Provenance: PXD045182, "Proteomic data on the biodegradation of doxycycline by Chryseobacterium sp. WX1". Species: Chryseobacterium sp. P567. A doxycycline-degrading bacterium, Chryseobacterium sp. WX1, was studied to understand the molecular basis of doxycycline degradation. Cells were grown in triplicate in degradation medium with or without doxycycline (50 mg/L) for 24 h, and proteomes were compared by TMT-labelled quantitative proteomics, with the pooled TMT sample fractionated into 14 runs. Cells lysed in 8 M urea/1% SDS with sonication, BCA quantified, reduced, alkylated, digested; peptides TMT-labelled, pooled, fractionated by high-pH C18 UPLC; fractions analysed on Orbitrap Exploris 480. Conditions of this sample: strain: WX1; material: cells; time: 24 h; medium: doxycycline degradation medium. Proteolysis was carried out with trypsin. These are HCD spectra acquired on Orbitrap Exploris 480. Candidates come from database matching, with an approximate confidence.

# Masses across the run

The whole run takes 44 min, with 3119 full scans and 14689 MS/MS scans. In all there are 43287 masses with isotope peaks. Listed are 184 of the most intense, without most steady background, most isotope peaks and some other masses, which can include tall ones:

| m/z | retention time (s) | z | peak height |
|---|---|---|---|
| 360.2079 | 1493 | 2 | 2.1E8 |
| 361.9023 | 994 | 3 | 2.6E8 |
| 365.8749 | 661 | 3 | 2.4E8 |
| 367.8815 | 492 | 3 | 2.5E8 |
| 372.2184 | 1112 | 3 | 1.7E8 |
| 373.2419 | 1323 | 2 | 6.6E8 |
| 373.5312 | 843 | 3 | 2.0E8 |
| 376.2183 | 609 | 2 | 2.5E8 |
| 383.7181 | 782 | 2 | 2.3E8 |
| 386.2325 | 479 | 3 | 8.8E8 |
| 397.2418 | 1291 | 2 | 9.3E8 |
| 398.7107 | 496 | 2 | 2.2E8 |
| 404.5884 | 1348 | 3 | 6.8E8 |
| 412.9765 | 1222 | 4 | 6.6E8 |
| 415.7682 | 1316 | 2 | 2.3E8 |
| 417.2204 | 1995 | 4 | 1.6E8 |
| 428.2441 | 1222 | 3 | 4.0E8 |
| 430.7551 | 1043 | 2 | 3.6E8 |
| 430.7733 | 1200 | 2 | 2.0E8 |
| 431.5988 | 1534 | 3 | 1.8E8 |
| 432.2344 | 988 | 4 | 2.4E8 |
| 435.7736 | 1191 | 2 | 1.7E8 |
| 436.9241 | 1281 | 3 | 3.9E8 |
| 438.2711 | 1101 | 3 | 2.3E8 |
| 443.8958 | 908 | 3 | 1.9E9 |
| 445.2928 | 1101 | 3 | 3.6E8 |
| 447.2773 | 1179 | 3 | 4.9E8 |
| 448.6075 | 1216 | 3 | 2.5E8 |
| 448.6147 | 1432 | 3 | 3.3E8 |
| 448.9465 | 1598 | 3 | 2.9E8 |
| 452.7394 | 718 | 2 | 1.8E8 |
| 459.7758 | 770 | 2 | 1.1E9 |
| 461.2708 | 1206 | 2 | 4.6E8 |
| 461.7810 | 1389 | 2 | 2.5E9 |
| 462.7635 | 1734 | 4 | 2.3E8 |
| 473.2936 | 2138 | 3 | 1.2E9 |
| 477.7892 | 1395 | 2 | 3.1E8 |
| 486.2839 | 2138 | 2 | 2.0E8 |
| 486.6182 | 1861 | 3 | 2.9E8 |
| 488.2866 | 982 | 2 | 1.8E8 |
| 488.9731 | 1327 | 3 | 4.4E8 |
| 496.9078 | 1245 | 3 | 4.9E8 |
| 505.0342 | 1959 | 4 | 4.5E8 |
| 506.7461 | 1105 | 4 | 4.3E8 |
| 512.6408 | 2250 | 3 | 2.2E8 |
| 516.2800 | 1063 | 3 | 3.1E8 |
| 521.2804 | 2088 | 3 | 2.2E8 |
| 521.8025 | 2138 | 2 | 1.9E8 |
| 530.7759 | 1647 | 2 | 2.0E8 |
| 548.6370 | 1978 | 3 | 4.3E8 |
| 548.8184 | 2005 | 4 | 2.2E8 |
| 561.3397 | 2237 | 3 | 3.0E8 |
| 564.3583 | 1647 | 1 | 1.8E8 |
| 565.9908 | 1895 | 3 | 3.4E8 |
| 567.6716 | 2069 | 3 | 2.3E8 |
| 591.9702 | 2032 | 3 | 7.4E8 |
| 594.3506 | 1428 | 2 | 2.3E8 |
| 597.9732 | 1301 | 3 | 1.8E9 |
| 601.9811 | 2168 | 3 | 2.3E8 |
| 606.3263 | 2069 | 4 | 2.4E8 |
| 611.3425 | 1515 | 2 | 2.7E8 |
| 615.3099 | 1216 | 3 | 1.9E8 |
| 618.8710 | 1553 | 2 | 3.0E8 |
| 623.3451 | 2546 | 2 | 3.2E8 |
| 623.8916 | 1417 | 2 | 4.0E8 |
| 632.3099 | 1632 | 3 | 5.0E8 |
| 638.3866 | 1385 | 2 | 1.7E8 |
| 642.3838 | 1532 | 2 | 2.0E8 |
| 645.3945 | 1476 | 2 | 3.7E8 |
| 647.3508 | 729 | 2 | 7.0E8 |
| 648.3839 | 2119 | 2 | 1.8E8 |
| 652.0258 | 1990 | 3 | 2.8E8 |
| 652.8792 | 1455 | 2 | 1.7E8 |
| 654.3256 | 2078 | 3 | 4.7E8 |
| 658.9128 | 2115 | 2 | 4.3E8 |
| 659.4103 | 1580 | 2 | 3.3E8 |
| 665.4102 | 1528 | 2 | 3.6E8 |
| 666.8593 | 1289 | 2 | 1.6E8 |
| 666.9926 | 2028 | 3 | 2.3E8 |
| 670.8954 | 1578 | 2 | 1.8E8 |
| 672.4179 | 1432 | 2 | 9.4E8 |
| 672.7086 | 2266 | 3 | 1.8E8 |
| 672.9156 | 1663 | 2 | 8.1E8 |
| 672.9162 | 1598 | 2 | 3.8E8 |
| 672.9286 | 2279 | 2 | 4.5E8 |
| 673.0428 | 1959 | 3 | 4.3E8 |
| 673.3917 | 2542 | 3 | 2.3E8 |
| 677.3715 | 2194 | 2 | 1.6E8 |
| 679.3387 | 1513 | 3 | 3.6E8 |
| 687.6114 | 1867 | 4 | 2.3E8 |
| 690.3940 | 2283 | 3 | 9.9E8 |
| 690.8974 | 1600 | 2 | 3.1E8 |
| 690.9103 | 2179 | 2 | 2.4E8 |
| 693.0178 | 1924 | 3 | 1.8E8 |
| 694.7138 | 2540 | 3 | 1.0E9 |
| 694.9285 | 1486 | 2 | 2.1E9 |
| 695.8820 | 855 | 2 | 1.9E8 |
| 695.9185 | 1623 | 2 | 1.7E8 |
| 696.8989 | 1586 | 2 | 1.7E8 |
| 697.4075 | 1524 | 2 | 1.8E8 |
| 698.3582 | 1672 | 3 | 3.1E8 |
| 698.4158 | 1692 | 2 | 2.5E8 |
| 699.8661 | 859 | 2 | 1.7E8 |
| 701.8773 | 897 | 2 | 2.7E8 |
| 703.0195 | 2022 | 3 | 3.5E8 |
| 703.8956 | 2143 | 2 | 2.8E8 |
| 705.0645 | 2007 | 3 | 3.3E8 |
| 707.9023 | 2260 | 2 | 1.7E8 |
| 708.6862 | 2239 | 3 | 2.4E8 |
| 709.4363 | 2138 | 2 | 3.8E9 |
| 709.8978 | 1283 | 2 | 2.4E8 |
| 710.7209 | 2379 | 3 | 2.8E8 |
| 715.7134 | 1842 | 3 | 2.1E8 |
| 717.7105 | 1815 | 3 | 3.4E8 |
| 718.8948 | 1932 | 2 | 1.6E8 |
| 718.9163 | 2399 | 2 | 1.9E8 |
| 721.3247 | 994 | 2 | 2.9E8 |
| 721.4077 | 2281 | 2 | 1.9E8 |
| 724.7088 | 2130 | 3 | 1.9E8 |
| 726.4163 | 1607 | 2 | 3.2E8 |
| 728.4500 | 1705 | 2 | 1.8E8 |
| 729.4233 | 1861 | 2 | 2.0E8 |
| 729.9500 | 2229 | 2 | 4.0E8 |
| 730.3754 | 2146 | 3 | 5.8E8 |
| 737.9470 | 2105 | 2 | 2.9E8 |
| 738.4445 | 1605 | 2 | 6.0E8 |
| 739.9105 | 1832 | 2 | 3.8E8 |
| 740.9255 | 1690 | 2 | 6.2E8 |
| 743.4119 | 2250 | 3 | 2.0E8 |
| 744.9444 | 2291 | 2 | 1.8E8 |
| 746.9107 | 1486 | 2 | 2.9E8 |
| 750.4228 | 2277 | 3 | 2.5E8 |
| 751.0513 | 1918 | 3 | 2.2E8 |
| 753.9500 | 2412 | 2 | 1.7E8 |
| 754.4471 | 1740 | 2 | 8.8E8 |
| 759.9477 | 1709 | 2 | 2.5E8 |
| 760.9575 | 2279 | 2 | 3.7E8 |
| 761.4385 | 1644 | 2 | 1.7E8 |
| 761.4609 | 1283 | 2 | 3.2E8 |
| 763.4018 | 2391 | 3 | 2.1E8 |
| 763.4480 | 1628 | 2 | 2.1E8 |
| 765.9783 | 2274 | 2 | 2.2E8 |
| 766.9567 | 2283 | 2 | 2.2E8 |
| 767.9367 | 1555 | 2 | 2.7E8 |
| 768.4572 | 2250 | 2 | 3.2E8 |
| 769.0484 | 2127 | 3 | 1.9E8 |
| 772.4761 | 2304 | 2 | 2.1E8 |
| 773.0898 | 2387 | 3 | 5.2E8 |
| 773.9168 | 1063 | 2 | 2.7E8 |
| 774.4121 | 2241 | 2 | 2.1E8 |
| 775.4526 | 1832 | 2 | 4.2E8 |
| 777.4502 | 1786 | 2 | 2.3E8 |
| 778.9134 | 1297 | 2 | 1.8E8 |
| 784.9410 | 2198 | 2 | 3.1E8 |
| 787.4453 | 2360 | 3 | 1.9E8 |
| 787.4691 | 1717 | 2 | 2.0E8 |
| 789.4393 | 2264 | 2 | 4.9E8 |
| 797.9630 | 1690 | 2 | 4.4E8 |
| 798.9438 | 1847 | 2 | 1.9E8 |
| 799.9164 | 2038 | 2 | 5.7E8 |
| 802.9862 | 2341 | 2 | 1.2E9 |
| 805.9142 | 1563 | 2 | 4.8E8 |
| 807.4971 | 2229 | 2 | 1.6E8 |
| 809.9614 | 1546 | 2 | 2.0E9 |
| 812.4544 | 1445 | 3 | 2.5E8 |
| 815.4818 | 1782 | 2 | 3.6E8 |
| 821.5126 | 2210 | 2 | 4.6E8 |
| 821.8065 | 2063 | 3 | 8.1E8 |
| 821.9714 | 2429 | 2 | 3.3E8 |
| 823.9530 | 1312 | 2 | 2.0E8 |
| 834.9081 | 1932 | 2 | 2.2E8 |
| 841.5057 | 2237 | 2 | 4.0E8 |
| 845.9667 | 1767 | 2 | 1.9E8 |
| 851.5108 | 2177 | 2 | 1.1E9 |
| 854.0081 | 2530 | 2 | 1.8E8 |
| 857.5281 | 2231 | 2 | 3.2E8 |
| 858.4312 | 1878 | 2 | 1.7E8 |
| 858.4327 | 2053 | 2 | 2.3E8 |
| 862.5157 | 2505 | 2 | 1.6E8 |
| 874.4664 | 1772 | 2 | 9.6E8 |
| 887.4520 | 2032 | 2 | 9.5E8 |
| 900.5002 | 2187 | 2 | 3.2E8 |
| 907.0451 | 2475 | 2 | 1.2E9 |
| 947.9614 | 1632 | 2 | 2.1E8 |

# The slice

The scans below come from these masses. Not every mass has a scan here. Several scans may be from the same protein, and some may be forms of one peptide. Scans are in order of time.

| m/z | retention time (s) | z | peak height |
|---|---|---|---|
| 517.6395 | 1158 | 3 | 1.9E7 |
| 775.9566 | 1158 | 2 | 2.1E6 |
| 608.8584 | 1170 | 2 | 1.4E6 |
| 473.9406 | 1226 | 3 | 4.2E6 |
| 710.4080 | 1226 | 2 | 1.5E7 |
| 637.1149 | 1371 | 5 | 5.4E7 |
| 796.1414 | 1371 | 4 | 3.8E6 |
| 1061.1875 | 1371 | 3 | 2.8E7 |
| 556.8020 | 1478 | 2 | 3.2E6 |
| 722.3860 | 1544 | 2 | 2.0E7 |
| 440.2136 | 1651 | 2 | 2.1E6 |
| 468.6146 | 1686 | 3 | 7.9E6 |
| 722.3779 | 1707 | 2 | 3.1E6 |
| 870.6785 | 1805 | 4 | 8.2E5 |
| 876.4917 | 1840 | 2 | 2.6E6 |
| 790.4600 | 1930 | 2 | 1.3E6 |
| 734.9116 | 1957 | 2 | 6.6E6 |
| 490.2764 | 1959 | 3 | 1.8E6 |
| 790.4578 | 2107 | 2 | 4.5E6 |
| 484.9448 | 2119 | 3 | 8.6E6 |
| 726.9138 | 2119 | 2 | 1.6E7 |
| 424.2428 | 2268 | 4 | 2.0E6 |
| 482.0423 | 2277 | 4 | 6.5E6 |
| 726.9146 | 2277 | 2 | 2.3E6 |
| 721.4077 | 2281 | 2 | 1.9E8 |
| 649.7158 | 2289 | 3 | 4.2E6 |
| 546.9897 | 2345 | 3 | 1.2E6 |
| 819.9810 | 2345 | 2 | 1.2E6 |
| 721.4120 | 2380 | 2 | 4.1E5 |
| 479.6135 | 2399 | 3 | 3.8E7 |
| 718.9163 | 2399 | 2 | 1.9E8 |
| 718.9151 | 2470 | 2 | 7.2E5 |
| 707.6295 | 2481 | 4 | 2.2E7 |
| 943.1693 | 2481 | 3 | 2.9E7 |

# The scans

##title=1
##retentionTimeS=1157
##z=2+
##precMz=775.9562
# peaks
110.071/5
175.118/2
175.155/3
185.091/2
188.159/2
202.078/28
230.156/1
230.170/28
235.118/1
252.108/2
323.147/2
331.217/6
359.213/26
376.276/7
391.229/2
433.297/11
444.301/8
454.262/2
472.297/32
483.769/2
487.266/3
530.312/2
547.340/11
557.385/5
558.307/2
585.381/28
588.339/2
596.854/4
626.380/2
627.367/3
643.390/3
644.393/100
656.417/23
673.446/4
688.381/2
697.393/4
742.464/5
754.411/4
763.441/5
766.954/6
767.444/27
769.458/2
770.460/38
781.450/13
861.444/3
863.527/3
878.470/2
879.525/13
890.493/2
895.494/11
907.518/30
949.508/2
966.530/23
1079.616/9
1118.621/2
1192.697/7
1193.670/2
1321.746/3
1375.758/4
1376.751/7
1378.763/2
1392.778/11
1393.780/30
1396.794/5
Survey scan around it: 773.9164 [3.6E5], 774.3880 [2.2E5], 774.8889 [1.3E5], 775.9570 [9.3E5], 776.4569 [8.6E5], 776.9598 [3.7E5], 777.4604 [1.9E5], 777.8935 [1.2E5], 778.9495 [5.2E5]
Best hit: [TMT6plex]-ELIANHPNGK[TMT6plex] (99%)
Assignments:
mz,ion
110.071,imm. H
230.170,whole tag
235.118,int. HP
252.108,int. NH
323.147,int. ANH
331.217,a1
359.213,b1
376.276,y1
391.229,y5^2+
433.297,y2
444.301,a2
454.262,b6^2+
472.297,b2
483.769,y7^2+
530.312,y3-NH3
547.340,y3
557.385,a3
585.381,b3
588.339,y9-NH3^2+
596.854,y9^2+
626.380,y4-H2O
627.367,y4-NH3
644.393,y4
656.417,b4
742.464,a5
766.954,prec-H2O^2+
767.444,prec-NH3^2+
770.460,b5
781.450,y5
878.470,y6-NH3
879.525,a6
890.493,b6-NH3
895.494,y6
907.518,b6
949.508,y7-NH3
966.530,y7
1079.616,y8
1118.621,b8
1192.697,y9

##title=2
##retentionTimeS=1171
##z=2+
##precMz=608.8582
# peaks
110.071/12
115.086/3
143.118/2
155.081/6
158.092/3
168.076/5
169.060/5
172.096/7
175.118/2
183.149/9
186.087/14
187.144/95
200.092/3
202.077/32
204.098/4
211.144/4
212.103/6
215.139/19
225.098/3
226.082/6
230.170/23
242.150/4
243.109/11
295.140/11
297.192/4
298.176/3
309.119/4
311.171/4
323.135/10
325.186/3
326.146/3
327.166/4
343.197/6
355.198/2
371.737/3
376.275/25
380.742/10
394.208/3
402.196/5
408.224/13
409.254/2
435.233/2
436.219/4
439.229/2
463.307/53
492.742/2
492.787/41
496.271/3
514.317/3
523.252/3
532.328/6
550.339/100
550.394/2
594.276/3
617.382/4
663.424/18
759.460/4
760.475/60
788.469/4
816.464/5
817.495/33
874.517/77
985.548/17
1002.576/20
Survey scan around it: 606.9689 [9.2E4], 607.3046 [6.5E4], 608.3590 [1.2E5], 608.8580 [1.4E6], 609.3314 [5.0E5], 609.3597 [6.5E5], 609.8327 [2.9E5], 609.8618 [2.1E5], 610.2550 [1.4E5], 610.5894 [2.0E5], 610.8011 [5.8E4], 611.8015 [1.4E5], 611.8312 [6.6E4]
Best hit: TIQGGPLSSK[TMT6plex] (99%)
Assignments:
mz,ion
155.081,int. GP
158.092,int. QG-CO
183.149,int. PL-CO
186.087,int. QG
187.144,a2
211.144,int. PL
212.103,int. GGP
215.139,b2
230.170,whole tag
242.150,int. IQ
243.109,int. QGG
298.176,int. PLS
325.186,b3-H2O
343.197,b3
355.198,int. GPLS
371.737,y5-H2O^2+
376.275,y1
380.742,y5^2+
409.254,y6^2+
439.229,b5-H2O
463.307,y2
492.787,y8-H2O^2+
532.328,y3-H2O
550.339,y3
663.424,y4
760.475,y5
817.495,y6
874.517,y7
985.548,y8-NH3
1002.576,y8

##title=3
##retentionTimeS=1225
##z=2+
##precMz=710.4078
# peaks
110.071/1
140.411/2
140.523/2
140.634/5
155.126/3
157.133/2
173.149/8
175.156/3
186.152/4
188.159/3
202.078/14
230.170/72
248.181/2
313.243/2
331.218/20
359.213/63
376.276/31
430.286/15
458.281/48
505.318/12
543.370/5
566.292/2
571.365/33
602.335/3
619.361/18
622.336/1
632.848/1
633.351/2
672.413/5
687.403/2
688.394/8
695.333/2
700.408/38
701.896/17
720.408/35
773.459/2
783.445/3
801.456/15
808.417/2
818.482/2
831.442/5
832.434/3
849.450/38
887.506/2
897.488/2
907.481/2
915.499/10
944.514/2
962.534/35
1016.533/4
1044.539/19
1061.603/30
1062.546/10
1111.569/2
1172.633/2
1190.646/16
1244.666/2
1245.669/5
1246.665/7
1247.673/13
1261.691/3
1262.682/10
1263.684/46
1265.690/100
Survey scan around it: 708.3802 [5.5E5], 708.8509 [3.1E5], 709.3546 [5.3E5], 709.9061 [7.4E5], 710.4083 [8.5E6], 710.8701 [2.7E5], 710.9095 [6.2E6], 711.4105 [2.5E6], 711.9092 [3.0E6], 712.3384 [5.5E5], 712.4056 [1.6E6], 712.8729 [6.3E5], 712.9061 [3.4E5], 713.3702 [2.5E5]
Best hit: [TMT6plex]-EVIETNEK[TMT6plex] (99%)
Assignments:
mz,ion
230.170,whole tag
331.218,a1
359.213,b1
376.276,y1
430.286,a2
458.281,b2
505.318,y2
543.370,a3
571.365,b3
602.335,y3-NH3
619.361,y3
672.413,a4
700.408,b4
701.896,prec-NH3^2+
720.408,y4
773.459,a5
783.445,b5-H2O
801.456,b5
831.442,y5-H2O
849.450,y5
887.506,a6
897.488,b6-H2O
915.499,b6
962.534,y6
1044.539,b7
1061.603,y7

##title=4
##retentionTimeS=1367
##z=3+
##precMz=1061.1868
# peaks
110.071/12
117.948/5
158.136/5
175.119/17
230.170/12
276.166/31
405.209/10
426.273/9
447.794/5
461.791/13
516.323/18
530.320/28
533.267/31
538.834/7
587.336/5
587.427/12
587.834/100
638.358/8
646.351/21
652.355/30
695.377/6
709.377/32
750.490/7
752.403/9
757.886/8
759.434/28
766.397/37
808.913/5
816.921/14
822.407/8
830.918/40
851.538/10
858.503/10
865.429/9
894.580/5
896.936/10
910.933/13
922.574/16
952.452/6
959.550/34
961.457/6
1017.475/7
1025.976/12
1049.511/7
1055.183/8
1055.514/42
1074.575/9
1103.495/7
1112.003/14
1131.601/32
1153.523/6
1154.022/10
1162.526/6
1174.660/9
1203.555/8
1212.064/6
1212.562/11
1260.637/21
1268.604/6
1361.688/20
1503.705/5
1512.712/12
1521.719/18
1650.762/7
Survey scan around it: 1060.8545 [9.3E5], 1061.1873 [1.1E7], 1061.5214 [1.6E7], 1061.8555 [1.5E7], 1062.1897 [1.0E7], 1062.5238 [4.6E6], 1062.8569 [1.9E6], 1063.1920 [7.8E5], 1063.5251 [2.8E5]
Best hit: [TMT6plex]-K[TMT6plex]YTAHDENNEC[Carbamidomethyl]TEGDTVLIQETR (99%)
Assignments:
mz,ion
110.071,imm. H
175.119,y1
230.170,whole tag
276.166,y2
405.209,y3
426.273,b3^2+
461.791,b4^2+
530.320,b5^2+
533.267,y4
587.427,b1
587.834,b6^2+
646.351,y5
652.355,b7^2+
709.377,b8^2+
750.490,b2
757.886,b9-NH3^2+
759.434,y6
766.397,b9^2+
822.407,b10-NH3^2+
830.918,b10^2+
851.538,b3
858.503,y7
894.580,a4
910.933,b11^2+
922.574,b4
952.452,b12-H2O^2+
959.550,y8
961.457,b12^2+
1025.976,b13^2+
1055.183,prec-H2O^3+
1055.514,prec-NH3^3+
1074.575,y9
1103.495,b15-NH3^2+
1112.003,b15^2+
1131.601,y10
1153.523,b16-H2O^2+
1154.022,b16-NH3^2+
1162.526,b16^2+
1174.660,b6
1203.555,b17-NH3^2+
1212.064,b17^2+
1212.562,b17^2+ 13C
1260.637,y11
1268.604,b18^2+
1361.688,y12
1503.705,y13-H2O
1521.719,y13
1650.762,y14

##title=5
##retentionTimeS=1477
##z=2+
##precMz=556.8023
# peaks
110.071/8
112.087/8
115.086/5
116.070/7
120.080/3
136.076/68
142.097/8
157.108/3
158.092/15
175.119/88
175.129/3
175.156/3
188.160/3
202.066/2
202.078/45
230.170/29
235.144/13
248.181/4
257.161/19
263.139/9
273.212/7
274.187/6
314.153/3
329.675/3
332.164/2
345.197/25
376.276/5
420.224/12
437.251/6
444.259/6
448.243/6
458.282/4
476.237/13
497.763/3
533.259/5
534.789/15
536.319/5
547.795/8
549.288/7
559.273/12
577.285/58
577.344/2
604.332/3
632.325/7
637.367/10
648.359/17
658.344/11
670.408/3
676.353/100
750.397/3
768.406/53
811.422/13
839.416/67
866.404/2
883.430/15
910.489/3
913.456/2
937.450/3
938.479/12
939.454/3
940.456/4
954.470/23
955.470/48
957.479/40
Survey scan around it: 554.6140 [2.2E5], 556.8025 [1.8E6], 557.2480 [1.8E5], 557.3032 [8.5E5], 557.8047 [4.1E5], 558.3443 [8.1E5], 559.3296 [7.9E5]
Best hit: [TMT6plex]-DMTVYVR (99%)
Assignments:
mz,ion
112.087,imm. R-NH3
136.076,imm. Y
157.108,y1-H2O
158.092,y1-NH3
175.119,y1
230.170,whole tag
235.144,int. VY-CO
257.161,y2-NH3
263.139,int. VY
274.187,y2
314.153,int. MTV-H2O
332.164,int. MTV
345.197,b1
420.224,y3-NH3
437.251,y3
448.243,a2
476.237,b2
536.319,y4
547.795,prec-H2O^2+
549.288,a3
559.273,b3-H2O
577.285,b3
637.367,y5
648.359,a4
658.344,b4-H2O
676.353,b4
750.397,y6-H2O
768.406,y6
811.422,a5
839.416,b5
910.489,a6
938.479,b6

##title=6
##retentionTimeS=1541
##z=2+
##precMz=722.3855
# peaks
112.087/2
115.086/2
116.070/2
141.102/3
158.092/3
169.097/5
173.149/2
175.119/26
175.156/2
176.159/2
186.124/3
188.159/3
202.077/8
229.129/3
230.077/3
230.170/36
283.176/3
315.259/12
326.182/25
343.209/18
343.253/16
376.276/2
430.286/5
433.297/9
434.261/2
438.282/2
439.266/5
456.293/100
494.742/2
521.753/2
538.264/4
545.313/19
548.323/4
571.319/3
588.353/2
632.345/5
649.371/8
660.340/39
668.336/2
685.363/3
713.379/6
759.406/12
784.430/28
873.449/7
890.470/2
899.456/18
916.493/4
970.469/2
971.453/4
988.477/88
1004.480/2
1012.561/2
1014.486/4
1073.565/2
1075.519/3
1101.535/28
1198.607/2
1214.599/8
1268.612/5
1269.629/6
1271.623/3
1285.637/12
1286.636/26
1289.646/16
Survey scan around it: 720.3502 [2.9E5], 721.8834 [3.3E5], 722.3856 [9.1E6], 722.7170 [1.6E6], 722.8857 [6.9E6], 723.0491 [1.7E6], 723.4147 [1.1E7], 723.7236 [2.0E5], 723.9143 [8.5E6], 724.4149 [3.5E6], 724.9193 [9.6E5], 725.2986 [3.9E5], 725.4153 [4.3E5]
Best hit: [TMT6plex]-LSDDVNDLPAR (99%)
Assignments:
mz,ion
112.087,imm. R-NH3
141.102,int. PA-CO
158.092,y1-NH3
169.097,int. PA
175.119,y1
229.129,y2-NH3
230.077,int. ND
230.170,whole tag
315.259,a1
326.182,y3-NH3
343.209,y3
343.253,b1
430.286,b2
438.282,y4-H2O
439.266,y4-NH3
456.293,y4
545.313,b3
571.319,y5
632.345,a4
660.340,b4
668.336,y6-NH3
685.363,y6
713.379,prec-H2O^2+
759.406,b5
784.430,y7
873.449,b6
899.456,y8
970.469,b7-H2O
971.453,b7-NH3
988.477,b7
1014.486,y9
1198.607,b9

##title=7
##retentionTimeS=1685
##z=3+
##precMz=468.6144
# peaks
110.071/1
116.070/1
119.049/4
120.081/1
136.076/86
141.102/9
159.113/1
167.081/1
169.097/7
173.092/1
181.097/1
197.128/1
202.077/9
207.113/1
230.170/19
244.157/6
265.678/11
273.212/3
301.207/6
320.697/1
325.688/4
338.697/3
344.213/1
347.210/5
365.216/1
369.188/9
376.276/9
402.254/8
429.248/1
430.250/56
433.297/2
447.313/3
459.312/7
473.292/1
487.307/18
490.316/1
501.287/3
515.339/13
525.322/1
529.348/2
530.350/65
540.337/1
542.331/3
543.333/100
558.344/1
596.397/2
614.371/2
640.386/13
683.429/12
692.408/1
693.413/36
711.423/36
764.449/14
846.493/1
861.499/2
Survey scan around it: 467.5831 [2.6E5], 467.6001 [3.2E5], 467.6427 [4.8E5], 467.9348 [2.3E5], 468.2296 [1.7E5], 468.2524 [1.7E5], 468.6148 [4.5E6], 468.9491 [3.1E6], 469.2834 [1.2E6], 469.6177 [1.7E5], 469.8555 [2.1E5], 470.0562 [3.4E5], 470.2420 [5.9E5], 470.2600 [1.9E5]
Best hit: [TMT6plex]-AELPAYAT[Dehydrated]K[TMT6plex] (90%)
Assignments:
mz,ion
136.076,imm. Y
141.102,int. PA-CO
169.097,int. PA
230.170,whole tag
265.678,y3^2+
273.212,a1
301.207,b1
338.697,y4-NH3^2+
347.210,y4^2+
376.276,y1
402.254,a2
430.250,b2
459.312,y2
515.339,a3
525.322,b3-H2O
530.350,y3
543.333,b3
640.386,b4
683.429,a5
693.413,y4
711.423,b5
764.449,y5
861.499,y6

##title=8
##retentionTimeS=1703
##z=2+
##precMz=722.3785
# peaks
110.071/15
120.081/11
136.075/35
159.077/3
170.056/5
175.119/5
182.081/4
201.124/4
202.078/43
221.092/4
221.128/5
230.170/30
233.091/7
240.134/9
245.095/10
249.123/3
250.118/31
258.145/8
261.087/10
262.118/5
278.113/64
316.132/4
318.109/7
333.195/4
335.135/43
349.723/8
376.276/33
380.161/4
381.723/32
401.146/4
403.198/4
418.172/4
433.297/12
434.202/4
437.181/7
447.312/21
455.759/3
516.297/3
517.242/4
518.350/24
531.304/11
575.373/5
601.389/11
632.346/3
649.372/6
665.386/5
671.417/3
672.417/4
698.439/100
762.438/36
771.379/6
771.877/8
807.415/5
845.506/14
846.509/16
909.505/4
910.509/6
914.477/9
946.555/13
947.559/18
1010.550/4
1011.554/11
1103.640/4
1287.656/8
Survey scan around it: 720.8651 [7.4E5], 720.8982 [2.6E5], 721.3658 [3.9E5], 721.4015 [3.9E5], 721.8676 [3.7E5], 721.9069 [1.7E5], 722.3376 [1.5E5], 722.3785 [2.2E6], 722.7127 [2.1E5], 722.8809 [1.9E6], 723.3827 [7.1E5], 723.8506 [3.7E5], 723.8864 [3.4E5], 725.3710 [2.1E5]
Best hit: NYGVTFPM[Oxidation]AAK[TMT6plex] (99%)
Assignments:
mz,ion
120.081,imm. F
136.075,imm. Y
201.124,int. VT
221.092,int. YG
221.128,int. TF-CO
230.170,whole tag
240.134,int. GVT-H2O
245.095,int. PM[Oxidation]
249.123,int. TF
250.118,a2
258.145,int. GVT
261.087,b2-NH3
278.113,b2
316.132,int. PM[Oxidation]A
318.109,b3-NH3
335.135,b3
349.723,y5-CH4SO^2+
376.276,y1
381.723,y5^2+
434.202,b4
447.312,y2
517.242,b5-H2O
518.350,y3
601.389,y4-CH4SO
665.386,y4
698.439,y5-CH4SO
762.438,y5
845.506,y6-CH4SO
909.505,y6
946.555,y7-CH4SO
1010.550,y7

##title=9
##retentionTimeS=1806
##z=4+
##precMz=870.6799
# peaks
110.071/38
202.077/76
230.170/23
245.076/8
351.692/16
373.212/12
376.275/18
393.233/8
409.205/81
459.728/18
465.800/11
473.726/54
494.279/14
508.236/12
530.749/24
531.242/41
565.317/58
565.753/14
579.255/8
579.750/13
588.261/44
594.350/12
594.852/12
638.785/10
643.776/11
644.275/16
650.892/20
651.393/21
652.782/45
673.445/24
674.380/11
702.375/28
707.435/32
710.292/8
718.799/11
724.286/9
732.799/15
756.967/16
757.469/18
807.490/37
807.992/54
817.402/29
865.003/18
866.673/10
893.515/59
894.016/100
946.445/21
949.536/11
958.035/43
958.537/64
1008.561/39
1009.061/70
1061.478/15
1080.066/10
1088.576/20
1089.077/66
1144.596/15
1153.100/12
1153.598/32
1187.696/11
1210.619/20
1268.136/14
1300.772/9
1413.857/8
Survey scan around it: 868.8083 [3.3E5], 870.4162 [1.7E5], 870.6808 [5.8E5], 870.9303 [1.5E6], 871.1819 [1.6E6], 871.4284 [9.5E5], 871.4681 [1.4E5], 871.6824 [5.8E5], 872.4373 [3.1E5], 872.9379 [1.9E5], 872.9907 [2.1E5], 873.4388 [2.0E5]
Best hit: [TMT6plex]-YTAHDEN[Deamidated]NEC[Carbamidomethyl]TEGDTVLIQETRPLSK[TMT6plex] (65%) or [TMT6plex]-YTAHDENN[Deamidated]EC[Carbamidomethyl]TEGDTVLIQETRPLSK[TMT6plex] (35%)
Assignments (best match):
mz,ion
110.071,imm. H
230.170,whole tag
245.076,int. DE
351.692,b4^2+
376.275,y1
393.233,b1
409.205,b5^2+
465.800,y6^2+
473.726,b6^2+
494.279,b2
531.242,b7^2+
565.317,b3
579.255,b8-H2O^2+
579.750,b8-NH3^2+
588.261,b8^2+
594.350,y8^2+
594.852,y8^2+ 13C
643.776,b9-H2O^2+
644.275,b9-NH3^2+
650.892,y9^2+
651.393,y9^2+ 13C
652.782,b9^2+
673.445,y4
674.380,a4
702.375,b4
707.435,y10^2+
724.286,b10-NH3^2+
732.799,b10^2+
756.967,y11^2+
757.469,y11^2+ 13C
807.490,y12^2+
807.992,y12^2+ 13C
817.402,b5
865.003,y13^2+
893.515,y14^2+
894.016,y14^2+ 13C
946.445,b6
958.035,y15^2+
958.537,y15^2+ 13C
1008.561,y16^2+
1009.061,y16^2+ 13C
1061.478,b7
1080.066,y17-NH3^2+
1088.576,y17^2+
1153.100,y18^2+
1153.598,y18^2+ 13C
1187.696,y8
1300.772,y9
1413.857,y10

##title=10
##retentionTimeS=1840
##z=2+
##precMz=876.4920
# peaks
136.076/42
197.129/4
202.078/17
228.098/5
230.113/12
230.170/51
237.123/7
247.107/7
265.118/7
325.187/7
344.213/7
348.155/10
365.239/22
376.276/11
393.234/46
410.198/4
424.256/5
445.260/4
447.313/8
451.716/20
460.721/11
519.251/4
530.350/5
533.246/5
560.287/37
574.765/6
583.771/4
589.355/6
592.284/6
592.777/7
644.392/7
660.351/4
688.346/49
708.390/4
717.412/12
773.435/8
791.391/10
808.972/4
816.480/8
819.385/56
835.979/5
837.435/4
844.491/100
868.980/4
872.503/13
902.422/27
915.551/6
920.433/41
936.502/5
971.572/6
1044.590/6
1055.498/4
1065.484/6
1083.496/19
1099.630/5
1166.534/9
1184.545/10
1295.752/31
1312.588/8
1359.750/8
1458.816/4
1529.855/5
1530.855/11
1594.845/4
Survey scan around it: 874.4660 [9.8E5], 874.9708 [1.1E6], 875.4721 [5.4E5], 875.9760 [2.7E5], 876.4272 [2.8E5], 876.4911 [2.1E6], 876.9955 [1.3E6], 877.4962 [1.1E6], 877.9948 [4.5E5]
Best hit: [TMT6plex]-YPVQVVENM[Oxidation]AK[TMT6plex] (99%)
Assignments:
mz,ion
136.076,imm. Y
230.170,whole tag
325.187,int. PVQ
365.239,a1
376.276,y1
393.234,b1
424.256,int. PVQV
447.313,y2
530.350,y3-CH4SO
589.355,b3
644.392,y4-CH4SO
708.390,y4
717.412,b4
773.435,y5-CH4SO
816.480,b5
837.435,y5
844.491,prec-CH4SO^2+
872.503,y6-CH4SO
915.551,b6
936.502,y6
971.572,y7-CH4SO
1044.590,b7
1099.630,y8-CH4SO
1295.752,y10-CH4SO
1359.750,y10

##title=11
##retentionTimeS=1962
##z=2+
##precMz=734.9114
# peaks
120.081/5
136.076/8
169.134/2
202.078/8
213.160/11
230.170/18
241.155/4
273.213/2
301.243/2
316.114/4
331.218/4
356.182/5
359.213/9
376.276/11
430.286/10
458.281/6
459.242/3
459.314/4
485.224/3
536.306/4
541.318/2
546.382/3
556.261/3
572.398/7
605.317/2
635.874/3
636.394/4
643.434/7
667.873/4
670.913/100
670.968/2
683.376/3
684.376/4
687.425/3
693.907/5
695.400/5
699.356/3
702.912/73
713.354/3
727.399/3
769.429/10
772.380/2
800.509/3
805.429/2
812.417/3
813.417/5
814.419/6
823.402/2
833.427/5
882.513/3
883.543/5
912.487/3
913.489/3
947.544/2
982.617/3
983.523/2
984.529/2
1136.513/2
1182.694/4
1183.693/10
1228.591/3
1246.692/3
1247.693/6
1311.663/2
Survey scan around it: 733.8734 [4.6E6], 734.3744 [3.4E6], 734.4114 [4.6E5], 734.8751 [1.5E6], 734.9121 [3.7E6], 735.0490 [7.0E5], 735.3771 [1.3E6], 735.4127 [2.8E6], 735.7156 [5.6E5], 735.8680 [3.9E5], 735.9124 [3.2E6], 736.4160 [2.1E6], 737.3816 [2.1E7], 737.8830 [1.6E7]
Best hit: [TMT6plex]-EVM[Oxidation]LDLM[Oxidation]K[TMT6plex] (90%)
Assignments:
mz,ion
230.170,whole tag
331.218,a1
359.213,b1
376.276,y1
430.286,a2
458.281,b2
459.314,y2-CH4SO
541.318,b3-CH4SO
572.398,y3-CH4SO
605.317,b3
636.394,y3
687.425,y4-CH4SO
702.912,prec-CH4SO^2+
769.429,b5-CH4SO
800.509,y5-CH4SO
805.429,a5
833.427,b5
882.513,b6-CH4SO
947.544,y6-CH4SO

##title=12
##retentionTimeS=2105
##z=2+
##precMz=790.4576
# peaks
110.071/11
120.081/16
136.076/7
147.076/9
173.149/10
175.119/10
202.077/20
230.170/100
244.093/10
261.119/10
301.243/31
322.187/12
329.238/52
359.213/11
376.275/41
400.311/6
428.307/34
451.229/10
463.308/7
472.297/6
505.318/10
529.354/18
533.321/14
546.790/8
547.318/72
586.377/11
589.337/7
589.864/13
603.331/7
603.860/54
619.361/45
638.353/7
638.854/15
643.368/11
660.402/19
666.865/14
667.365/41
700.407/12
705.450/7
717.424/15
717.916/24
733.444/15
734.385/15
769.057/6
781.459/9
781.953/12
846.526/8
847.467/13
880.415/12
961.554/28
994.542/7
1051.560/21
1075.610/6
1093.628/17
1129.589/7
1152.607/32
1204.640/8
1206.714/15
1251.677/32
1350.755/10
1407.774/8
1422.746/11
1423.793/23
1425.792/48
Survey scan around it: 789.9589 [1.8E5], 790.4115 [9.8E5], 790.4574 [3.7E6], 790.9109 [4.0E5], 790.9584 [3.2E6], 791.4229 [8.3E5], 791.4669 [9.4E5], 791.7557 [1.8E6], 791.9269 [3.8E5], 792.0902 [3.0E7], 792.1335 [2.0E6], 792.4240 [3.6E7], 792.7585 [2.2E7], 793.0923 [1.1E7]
Best hit: [TMT6plex]-VVTGFLDNEK[TMT6plex] (99%)
Assignments:
mz,ion
120.081,imm. F
230.170,whole tag
301.243,a1
329.238,b1
376.275,y1
400.311,a2
428.307,b2
505.318,y2
529.354,b3
586.377,b4
619.361,y3
705.450,a5
733.444,b5
734.385,y4
781.459,prec-H2O^2+
846.526,b6
847.467,y5
961.554,b7
994.542,y6
1051.560,y7
1152.607,y8
1204.640,b9
1251.677,y9

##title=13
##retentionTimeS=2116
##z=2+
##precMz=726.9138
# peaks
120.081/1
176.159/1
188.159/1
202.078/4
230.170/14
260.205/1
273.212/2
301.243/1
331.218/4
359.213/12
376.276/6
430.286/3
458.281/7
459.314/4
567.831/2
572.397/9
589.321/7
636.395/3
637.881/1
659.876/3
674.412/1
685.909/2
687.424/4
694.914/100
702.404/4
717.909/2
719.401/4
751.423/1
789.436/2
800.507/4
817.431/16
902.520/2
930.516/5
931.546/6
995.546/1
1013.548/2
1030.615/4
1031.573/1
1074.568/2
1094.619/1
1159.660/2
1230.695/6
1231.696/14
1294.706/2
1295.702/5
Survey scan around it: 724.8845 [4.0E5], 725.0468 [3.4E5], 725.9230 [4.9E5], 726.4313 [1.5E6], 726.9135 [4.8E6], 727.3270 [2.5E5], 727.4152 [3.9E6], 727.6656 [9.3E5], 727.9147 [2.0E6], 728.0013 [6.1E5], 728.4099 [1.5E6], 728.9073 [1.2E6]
Relative to scan 11, the neutral mass is about 16.00 Da lighter. Recurring here: scan 11's b1, b2, y1 and y3. Moved by the same mass: that scan's b3 to 589.321, b5 to 817.431.
Best hit: [TMT6plex]-EVMLDLM[Oxidation]K[TMT6plex] (99%)
Assignments:
mz,ion
230.170,whole tag
331.218,a1
359.213,b1
376.276,y1
430.286,a2
458.281,b2
459.314,y2-CH4SO
572.397,y3-CH4SO
589.321,b3
636.395,y3
674.412,a4
687.424,y4-CH4SO
694.914,prec-CH4SO^2+
702.404,b4
717.909,prec-H2O^2+
751.423,y4
789.436,a5
800.507,y5-CH4SO
817.431,b5
902.520,a6
930.516,b6
931.546,y6-CH4SO
995.546,y6
1013.548,b7-CH4SO
1030.615,y7-CH4SO
1094.619,y7

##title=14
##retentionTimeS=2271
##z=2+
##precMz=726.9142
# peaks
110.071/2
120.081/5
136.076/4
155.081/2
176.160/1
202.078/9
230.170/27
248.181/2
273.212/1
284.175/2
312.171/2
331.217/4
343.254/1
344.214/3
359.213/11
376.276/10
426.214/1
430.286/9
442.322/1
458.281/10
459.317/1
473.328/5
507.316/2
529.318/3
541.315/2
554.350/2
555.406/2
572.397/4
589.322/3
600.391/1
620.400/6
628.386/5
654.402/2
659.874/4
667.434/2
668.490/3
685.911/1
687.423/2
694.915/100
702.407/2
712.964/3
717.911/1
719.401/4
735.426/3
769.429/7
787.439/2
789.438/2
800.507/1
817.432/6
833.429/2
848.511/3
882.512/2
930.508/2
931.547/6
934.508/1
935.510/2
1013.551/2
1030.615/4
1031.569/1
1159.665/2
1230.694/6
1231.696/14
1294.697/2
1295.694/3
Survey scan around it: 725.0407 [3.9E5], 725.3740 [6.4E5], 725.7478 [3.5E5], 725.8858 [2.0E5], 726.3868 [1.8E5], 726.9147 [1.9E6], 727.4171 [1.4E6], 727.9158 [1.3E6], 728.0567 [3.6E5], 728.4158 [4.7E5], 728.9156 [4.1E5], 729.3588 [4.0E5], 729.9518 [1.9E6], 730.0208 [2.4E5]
The same precursor as scan 13, but 3 min later. A modification may sit on another residue here, which would move the fragments between the two sites. Recurring here: scan 13's b1, b2 and y1.
Best hit: [TMT6plex]-EVM[Oxidation]LDLMK[TMT6plex] (99%)
Assignments:
mz,ion
230.170,whole tag
331.217,a1
359.213,b1
376.276,y1
430.286,a2
458.281,b2
507.316,y2
541.315,b3-CH4SO
620.400,y3
654.402,b4-CH4SO
694.915,prec-CH4SO^2+
717.911,prec-H2O^2+
735.426,y4
769.429,b5-CH4SO
833.429,b5
848.511,y5
882.512,b6-CH4SO
931.547,y6-CH4SO
1013.551,b7-CH4SO
1030.615,y7-CH4SO

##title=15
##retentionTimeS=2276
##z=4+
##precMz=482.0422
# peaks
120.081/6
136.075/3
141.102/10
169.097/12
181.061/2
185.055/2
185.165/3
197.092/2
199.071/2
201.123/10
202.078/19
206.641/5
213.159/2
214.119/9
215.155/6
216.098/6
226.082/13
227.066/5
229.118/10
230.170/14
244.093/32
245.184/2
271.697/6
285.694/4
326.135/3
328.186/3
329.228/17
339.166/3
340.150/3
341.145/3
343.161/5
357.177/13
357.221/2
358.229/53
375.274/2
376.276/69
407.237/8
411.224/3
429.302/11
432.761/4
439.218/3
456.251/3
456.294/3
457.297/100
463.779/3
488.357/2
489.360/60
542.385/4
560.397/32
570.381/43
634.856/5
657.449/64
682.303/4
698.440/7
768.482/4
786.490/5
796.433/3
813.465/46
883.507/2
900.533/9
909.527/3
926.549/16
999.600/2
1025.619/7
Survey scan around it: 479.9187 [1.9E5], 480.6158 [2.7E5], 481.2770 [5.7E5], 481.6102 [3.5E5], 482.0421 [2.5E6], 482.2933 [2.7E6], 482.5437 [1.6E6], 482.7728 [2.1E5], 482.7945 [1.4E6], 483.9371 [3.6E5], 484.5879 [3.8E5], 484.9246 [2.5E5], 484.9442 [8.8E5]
Best hit: [TMT6plex]-QVIQDLVNEPALK[TMT6plex] (99%)
Assignments:
mz,ion
141.102,int. PA-CO
169.097,int. PA
185.165,int. VI-CO
201.123,int. DL-CO
213.159,int. VI
214.119,int. VN
216.098,int. QD-CO
229.118,int. DL
230.170,whole tag
244.093,int. QD
245.184,y2^2+
328.186,int. DLV
329.228,y4^2+
341.145,int. NEP
343.161,int. VNE
357.177,int. IQD
358.229,b1
376.276,y1
411.224,int. EPAL
429.302,a2
457.297,b2
489.360,y2
542.385,a3
560.397,y3
570.381,b3
657.449,y4
698.440,b4
768.482,y5-H2O
786.490,y5
796.433,b5-NH3
813.465,b5
883.507,y6-NH3
900.533,y6
909.527,b6-NH3
926.549,b6
999.600,y7
1025.619,b7

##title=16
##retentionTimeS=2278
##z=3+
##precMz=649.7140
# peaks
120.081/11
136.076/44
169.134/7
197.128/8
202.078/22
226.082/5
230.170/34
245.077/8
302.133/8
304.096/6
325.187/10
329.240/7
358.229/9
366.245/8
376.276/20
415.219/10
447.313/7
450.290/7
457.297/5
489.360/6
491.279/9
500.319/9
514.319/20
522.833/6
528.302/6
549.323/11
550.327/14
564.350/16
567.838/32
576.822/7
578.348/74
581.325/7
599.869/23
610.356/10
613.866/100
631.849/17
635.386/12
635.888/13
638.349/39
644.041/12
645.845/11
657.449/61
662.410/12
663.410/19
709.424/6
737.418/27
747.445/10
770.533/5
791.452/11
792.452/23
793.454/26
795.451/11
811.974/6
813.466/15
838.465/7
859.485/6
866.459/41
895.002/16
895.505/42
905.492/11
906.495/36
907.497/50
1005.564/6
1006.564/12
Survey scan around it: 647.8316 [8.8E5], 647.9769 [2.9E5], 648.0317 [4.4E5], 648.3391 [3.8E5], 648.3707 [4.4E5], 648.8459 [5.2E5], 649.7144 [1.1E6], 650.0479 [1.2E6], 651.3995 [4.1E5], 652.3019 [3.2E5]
Relative to scan 15, the neutral mass is about 21.98 Da heavier. The peaks in common include that scan's b1, b2, b5, y1, y2 and y4.
Best hit: [TMT6plex]-QVIQDLVNEPALK[TMT6plex] with a sodium ion in place of a proton (+21.982 Da) (unlocalised) (90%)
Assignments:
mz,ion
230.170,whole tag
358.229,b1
376.276,y1
457.297,b2
489.360,y2
567.838,y8^2+
644.041,prec-NH3^3+
657.449,y4
791.452,y5-NH3
795.451,y12^2+
813.466,b5
905.492,y6-NH3

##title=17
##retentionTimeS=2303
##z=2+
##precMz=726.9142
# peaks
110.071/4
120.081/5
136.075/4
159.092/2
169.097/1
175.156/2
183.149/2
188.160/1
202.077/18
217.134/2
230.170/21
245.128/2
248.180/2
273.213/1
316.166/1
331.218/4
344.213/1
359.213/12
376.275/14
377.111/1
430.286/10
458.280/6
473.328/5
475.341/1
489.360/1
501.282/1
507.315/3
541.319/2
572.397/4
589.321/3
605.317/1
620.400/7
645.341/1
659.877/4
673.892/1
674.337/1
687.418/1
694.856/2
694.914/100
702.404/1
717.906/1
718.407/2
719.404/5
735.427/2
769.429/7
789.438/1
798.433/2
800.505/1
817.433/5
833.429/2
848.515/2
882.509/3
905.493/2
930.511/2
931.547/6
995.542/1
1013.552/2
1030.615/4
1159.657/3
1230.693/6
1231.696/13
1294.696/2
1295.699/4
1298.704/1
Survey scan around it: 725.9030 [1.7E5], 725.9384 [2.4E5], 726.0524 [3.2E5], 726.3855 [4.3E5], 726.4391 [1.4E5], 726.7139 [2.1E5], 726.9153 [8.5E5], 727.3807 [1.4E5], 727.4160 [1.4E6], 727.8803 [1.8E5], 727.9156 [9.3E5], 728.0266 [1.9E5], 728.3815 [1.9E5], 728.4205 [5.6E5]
The same precursor as scan 14. The peaks in common include scan 14's b1, b2, b5, y1, y2, y3, y4 and y5.
Best hit: [TMT6plex]-EVM[Oxidation]LDLMK[TMT6plex] (99%)
Assignments:
mz,ion
230.170,whole tag
331.218,a1
359.213,b1
376.275,y1
430.286,a2
458.280,b2
507.315,y2
541.319,b3-CH4SO
605.317,b3
620.400,y3
694.914,prec-CH4SO^2+
717.906,prec-H2O^2+
718.407,b4
735.427,y4
769.429,b5-CH4SO
833.429,b5
848.515,y5
882.509,b6-CH4SO
931.547,y6-CH4SO
995.542,y6
1013.552,b7-CH4SO
1030.615,y7-CH4SO

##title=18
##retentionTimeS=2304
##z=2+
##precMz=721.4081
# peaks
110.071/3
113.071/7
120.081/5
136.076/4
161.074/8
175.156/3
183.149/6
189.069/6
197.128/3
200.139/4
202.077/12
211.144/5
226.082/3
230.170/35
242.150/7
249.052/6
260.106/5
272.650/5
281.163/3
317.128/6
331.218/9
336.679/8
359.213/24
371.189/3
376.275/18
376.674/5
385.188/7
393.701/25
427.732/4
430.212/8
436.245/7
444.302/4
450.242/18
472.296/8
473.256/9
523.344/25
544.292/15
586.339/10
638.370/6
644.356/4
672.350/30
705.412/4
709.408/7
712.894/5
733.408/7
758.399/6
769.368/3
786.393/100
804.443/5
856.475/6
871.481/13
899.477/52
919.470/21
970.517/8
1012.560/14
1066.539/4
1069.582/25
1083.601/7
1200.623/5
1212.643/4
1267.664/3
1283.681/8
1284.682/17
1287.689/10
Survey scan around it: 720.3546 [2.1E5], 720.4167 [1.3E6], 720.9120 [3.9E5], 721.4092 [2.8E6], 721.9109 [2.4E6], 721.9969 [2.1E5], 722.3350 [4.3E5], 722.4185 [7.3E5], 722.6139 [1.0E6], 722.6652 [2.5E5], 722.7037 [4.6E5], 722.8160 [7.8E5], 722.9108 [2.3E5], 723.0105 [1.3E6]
Best hit: [TMT6plex]-EINFADFK[TMT6plex] (99%)
Assignments:
mz,ion
120.081,imm. F
230.170,whole tag
331.218,a1
359.213,b1
376.275,y1
444.302,a2
472.296,b2
523.344,y2
586.339,b3
638.370,y3
705.412,a4
709.408,y4
712.894,prec-NH3^2+
733.408,b4
804.443,b5
856.475,y5
919.470,b6
970.517,y6
1066.539,b7
1083.601,y7

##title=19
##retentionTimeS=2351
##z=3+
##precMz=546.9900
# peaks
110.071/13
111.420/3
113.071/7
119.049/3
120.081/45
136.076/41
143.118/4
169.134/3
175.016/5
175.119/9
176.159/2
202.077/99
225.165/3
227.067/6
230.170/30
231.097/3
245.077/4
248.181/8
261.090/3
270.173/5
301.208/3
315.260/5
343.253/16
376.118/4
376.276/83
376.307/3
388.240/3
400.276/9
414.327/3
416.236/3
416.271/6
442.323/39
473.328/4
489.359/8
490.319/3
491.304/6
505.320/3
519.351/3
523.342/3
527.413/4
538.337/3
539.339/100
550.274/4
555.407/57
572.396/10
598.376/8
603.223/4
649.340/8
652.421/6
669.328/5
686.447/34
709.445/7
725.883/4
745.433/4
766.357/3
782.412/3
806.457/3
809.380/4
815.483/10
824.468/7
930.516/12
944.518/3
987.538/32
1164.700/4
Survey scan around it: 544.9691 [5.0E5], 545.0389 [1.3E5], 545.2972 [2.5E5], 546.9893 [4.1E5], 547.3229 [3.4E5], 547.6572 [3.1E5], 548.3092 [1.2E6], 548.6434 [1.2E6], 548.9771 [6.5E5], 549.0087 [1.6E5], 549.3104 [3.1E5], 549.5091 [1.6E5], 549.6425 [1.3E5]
Best hit: [TMT6plex]-IVIMEDGLYK[TMT6plex] (99%)
Assignments:
mz,ion
136.076,imm. Y
227.067,int. ED-H2O
230.170,whole tag
245.077,int. ED
261.090,int. ME
270.173,y2^2+
315.260,a1
343.253,b1
376.118,int. MED
376.276,y1
414.327,a2
442.323,b2
527.413,a3
539.339,y2
555.407,b3
652.421,y3
686.447,b4
709.445,y4
806.457,y5-H2O
815.483,b5
824.468,y5
930.516,b6
987.538,b7

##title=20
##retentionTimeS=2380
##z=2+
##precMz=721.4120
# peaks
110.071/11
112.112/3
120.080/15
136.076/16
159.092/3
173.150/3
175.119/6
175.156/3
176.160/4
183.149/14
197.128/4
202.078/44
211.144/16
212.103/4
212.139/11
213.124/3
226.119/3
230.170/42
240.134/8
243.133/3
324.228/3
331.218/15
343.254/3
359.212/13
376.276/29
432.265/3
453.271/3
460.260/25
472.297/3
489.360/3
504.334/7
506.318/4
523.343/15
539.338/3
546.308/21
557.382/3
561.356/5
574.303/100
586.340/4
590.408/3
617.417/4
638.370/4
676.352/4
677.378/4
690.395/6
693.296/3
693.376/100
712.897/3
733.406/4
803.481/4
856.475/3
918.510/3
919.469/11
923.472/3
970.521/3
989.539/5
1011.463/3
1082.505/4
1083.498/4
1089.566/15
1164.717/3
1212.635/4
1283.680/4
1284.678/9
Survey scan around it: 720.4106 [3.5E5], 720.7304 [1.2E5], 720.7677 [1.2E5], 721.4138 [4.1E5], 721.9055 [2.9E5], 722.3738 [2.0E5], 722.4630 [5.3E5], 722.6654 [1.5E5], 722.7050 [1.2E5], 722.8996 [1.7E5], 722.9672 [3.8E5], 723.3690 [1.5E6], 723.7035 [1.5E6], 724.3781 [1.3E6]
Same precursor as scan 18. Recurring here: that scan's b3, b4, b6, y1, y2, y3, y5 and y6.
Best hit: [TMT6plex]-EINFADFK[TMT6plex] (90%)
Assignments:
mz,ion
120.080,imm. F
230.170,whole tag
331.218,a1
359.212,b1
376.276,y1
472.297,b2
506.318,y2-NH3
523.343,y2
586.340,b3
638.370,y3
712.897,prec-NH3^2+
733.406,b4
856.475,y5
919.469,b6
970.521,y6

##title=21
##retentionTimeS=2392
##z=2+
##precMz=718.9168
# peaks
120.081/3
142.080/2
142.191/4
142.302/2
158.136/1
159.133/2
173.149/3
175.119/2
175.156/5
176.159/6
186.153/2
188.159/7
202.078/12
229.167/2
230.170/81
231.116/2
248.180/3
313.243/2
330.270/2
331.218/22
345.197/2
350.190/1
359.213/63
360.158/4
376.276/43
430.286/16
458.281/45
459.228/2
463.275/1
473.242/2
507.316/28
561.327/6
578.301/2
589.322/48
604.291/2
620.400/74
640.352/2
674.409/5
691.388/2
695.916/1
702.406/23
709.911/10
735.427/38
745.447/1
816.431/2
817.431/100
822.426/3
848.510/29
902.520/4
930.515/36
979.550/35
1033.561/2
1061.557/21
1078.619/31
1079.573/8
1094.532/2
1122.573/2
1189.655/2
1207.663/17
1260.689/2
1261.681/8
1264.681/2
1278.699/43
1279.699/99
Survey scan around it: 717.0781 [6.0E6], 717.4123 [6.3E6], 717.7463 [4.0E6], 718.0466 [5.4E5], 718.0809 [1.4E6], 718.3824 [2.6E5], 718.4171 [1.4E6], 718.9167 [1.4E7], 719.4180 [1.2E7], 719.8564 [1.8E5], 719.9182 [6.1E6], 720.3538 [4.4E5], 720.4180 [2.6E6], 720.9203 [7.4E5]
Compared with scan 13, this peptide measures about 15.99 Da lighter. Recurring here: that scan's b1, b2, b3, b4, b5, b6 and y1. Moved by the same mass: scan 13's y3 to 620.400, y4 to 735.427, y6 to 979.550, y7 to 1078.619.
Best hit: [TMT6plex]-EVMLDLMK[TMT6plex] (99%)
Assignments:
mz,ion
230.170,whole tag
231.116,int. VM
331.218,a1
359.213,b1
360.158,int. MLD
376.276,y1
430.286,a2
458.281,b2
459.228,int. VMLD
473.242,int. MLDL
507.316,y2
561.327,a3
589.322,b3
620.400,y3
674.409,a4
702.406,b4
709.911,prec-H2O^2+
735.427,y4
817.431,b5
848.510,y5
902.520,a6
930.515,b6
979.550,y6
1033.561,a7
1061.557,b7
1078.619,y7

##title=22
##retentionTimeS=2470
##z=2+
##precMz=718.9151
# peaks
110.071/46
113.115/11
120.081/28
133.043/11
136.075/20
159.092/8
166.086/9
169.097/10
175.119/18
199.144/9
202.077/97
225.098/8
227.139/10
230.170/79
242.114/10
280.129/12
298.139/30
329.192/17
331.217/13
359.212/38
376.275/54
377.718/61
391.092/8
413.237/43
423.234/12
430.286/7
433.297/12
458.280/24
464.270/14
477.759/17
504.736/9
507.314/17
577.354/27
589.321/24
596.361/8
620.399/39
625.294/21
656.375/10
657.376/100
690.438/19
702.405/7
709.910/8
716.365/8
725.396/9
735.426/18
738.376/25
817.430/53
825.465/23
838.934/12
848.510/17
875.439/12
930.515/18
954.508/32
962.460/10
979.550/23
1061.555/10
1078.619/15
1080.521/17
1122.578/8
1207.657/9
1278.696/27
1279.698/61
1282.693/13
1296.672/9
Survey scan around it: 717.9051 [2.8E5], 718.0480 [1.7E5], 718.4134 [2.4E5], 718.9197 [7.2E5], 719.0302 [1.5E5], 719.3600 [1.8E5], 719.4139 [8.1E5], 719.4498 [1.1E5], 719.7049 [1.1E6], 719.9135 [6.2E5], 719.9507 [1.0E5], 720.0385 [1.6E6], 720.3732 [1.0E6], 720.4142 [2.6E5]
The same precursor as scan 21. Shared peaks include scan 21's b7, y1, y2, y3, y4, y5, y6 and y7.
Best hit: [TMT6plex]-EVMLDLMK[TMT6plex] (99%)
Assignments:
mz,ion
230.170,whole tag
331.217,a1
359.212,b1
376.275,y1
430.286,a2
458.280,b2
507.314,y2
589.321,b3
620.399,y3
702.405,b4
709.910,prec-H2O^2+
735.426,y4
817.430,b5
848.510,y5
930.515,b6
979.550,y6
1061.555,b7
1078.619,y7

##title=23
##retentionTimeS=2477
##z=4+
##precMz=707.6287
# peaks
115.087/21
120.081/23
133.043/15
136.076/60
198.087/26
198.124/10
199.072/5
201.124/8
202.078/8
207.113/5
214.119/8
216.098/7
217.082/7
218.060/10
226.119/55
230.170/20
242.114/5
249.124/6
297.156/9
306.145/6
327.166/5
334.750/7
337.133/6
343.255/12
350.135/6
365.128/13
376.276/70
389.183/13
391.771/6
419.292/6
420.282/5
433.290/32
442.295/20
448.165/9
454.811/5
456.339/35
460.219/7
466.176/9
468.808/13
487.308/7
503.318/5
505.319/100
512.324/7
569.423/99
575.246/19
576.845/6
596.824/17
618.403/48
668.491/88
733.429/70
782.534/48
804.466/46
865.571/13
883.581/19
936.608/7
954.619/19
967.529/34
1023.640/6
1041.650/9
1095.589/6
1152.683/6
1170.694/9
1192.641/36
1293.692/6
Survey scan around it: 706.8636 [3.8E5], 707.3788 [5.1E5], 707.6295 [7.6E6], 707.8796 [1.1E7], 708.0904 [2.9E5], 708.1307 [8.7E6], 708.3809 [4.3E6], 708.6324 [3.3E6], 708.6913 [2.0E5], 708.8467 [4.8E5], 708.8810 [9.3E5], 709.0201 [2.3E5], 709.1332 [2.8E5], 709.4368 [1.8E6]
Best hit: [TMT6plex]-ILIVNTASEC[Carbamidomethyl]GFTPQYADLEK[TMT6plex] (99%)
Assignments:
mz,ion
120.081,imm. F
133.043,imm. C(cam)
136.076,imm. Y
198.087,int. NT-H2O
198.124,int. PQ-CO
199.072,int. SE-H2O
214.119,int. VN
216.098,int. NT
217.082,int. SE
218.060,int. C[Carbamidomethyl]G
226.119,int. PQ
230.170,whole tag
249.124,int. FT
306.145,int. GFT
327.166,int. TPQ
343.255,b1
350.135,int. YAD
365.128,int. C[Carbamidomethyl]GF
376.276,y1
389.183,int. PQY
456.339,b2
460.219,int. PQYA
466.176,int. C[Carbamidomethyl]GFT
487.308,y2-H2O
505.319,y2
569.423,b3
575.246,int. PQYAD
596.824,y8^2+
618.403,y3
668.491,b4
733.429,y4
782.534,b5
804.466,y5
865.571,b6-H2O
883.581,b6
936.608,b7-H2O
954.619,b7
967.529,y6
1023.640,b8-H2O
1041.650,b8
1095.589,y7
1152.683,b9-H2O
1170.694,b9
1192.641,y8
1293.692,y9

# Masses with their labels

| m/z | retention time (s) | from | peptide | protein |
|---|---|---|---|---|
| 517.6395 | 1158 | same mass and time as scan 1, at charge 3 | [TMT6plex]-ELIANHPNGK[TMT6plex] | pyk |
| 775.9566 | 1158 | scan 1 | [TMT6plex]-ELIANHPNGK[TMT6plex] | pyk |
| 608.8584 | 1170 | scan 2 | TIQGGPLSSK[TMT6plex] | pyk |
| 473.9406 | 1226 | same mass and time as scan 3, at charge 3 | [TMT6plex]-EVIETNEK[TMT6plex] | pyk |
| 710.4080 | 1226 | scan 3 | [TMT6plex]-EVIETNEK[TMT6plex] | pyk |
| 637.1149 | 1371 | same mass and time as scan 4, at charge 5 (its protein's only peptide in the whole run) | [TMT6plex]-K[TMT6plex]YTAHDENNEC[Carbamidomethyl]TEGDTVLIQETR | rpsQ (rests on one peptide) |
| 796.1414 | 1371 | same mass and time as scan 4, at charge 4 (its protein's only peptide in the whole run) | [TMT6plex]-K[TMT6plex]YTAHDENNEC[Carbamidomethyl]TEGDTVLIQETR | rpsQ (rests on one peptide) |
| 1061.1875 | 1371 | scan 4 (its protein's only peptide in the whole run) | [TMT6plex]-K[TMT6plex]YTAHDENNEC[Carbamidomethyl]TEGDTVLIQETR | rpsQ (rests on one peptide) |
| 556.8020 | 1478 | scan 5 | [TMT6plex]-DMTVYVR | Ligase-associated DNA damage response DEXH box helicase (A0A411DMN6) |
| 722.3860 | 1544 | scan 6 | [TMT6plex]-LSDDVNDLPAR | RagB/SusD family nutrient uptake outer membrane protein (A0A411DLF7) |
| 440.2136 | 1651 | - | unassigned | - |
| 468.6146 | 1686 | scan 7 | [TMT6plex]-AELPAYAT[Dehydrated]K[TMT6plex] | RagB/SusD family nutrient uptake outer membrane protein (A0A411DLF7) |
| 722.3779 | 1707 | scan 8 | NYGVTFPM[Oxidation]AAK[TMT6plex] | Glutathione peroxidase (A0A2P1DVY3) |
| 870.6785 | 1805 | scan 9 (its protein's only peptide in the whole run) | [TMT6plex]-YTAHDEN[Deamidated]NEC[Carbamidomethyl]TEGDTVLIQETRPLSK[TMT6plex] (site uncertain) | rpsQ (rests on one peptide) |
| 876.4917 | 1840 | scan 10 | [TMT6plex]-YPVQVVENM[Oxidation]AK[TMT6plex] | pyk |
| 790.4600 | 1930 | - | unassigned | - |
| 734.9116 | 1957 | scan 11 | [TMT6plex]-EVM[Oxidation]LDLM[Oxidation]K[TMT6plex] | pyk |
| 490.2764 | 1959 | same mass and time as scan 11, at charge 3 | [TMT6plex]-EVM[Oxidation]LDLM[Oxidation]K[TMT6plex] | pyk |
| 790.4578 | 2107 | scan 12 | [TMT6plex]-VVTGFLDNEK[TMT6plex] | Endonuclease (A0A411DRA8) |
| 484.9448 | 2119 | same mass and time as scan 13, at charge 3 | [TMT6plex]-EVMLDLM[Oxidation]K[TMT6plex] | pyk |
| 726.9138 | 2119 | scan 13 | [TMT6plex]-EVMLDLM[Oxidation]K[TMT6plex] | pyk |
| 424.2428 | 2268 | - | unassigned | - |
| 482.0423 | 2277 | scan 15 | [TMT6plex]-QVIQDLVNEPALK[TMT6plex] | Endonuclease (A0A411DRA8) |
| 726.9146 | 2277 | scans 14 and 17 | [TMT6plex]-EVM[Oxidation]LDLMK[TMT6plex] | pyk |
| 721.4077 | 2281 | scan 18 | [TMT6plex]-EINFADFK[TMT6plex] | Glutathione peroxidase (A0A2P1DVY3) |
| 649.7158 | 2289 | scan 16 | [TMT6plex]-QVIQDLVNEPALK[TMT6plex] + a sodium ion in place of a proton (+21.982 Da) (site open) | Endonuclease (A0A411DRA8) |
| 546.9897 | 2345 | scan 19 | [TMT6plex]-IVIMEDGLYK[TMT6plex] | Ligase-associated DNA damage response DEXH box helicase (A0A411DMN6) |
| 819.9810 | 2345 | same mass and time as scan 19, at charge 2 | [TMT6plex]-IVIMEDGLYK[TMT6plex] | Ligase-associated DNA damage response DEXH box helicase (A0A411DMN6) |
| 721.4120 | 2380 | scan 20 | [TMT6plex]-EINFADFK[TMT6plex] | Glutathione peroxidase (A0A2P1DVY3) |
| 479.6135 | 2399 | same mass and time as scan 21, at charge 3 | [TMT6plex]-EVMLDLMK[TMT6plex] | pyk |
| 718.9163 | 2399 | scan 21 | [TMT6plex]-EVMLDLMK[TMT6plex] | pyk |
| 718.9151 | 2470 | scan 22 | [TMT6plex]-EVMLDLMK[TMT6plex] | pyk |
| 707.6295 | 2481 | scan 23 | [TMT6plex]-ILIVNTASEC[Carbamidomethyl]GFTPQYADLEK[TMT6plex] | Glutathione peroxidase (A0A2P1DVY3) |
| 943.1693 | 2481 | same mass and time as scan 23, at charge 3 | [TMT6plex]-ILIVNTASEC[Carbamidomethyl]GFTPQYADLEK[TMT6plex] | Glutathione peroxidase (A0A2P1DVY3) |

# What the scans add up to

- Scans 1, 2, 3, 10, 11, 13, 14, 17, 21 and 22: 5 peptides of Pyruvate kinase (pyk, A0A411DI40, Chryseobacterium indologenes). These scans cover residues 22-29, 134-141, 148-157, 207-216 and 324-334 of its 481 residues.
- Scans 4 and 9: 2 peptides of Small ribosomal subunit protein uS17 (rpsQ, A0A1Z3W7D3, Chryseobacterium indologenes). These scans cover residues 44-70 of its 84 residues.
- Scans 5 and 19: 2 peptides of Ligase-associated DNA damage response DEXH box helicase (EU348_10645, A0A411DMN6, Chryseobacterium indologenes). These scans cover residues 459-468 and 532-538 of its 817 residues.
- Scans 6 and 7: 2 peptides of RagB/SusD family nutrient uptake outer membrane protein (EU348_08335, A0A411DLF7, Chryseobacterium indologenes). These scans cover residues 166-176 and 247-255 of its 550 residues.
- Scans 8, 18, 20 and 23: 3 peptides of Glutathione peroxidase (EG352_04020, A0A2P1DVY3, Chryseobacterium indologenes). These scans cover residues 50-57, 61-81 and 118-128 of its 191 residues.
- Scans 12, 15 and 16: 2 peptides of Endonuclease (EU348_17625, A0A411DRA8, Chryseobacterium indologenes). These scans cover residues 148-160 and 215-224 of its 396 residues.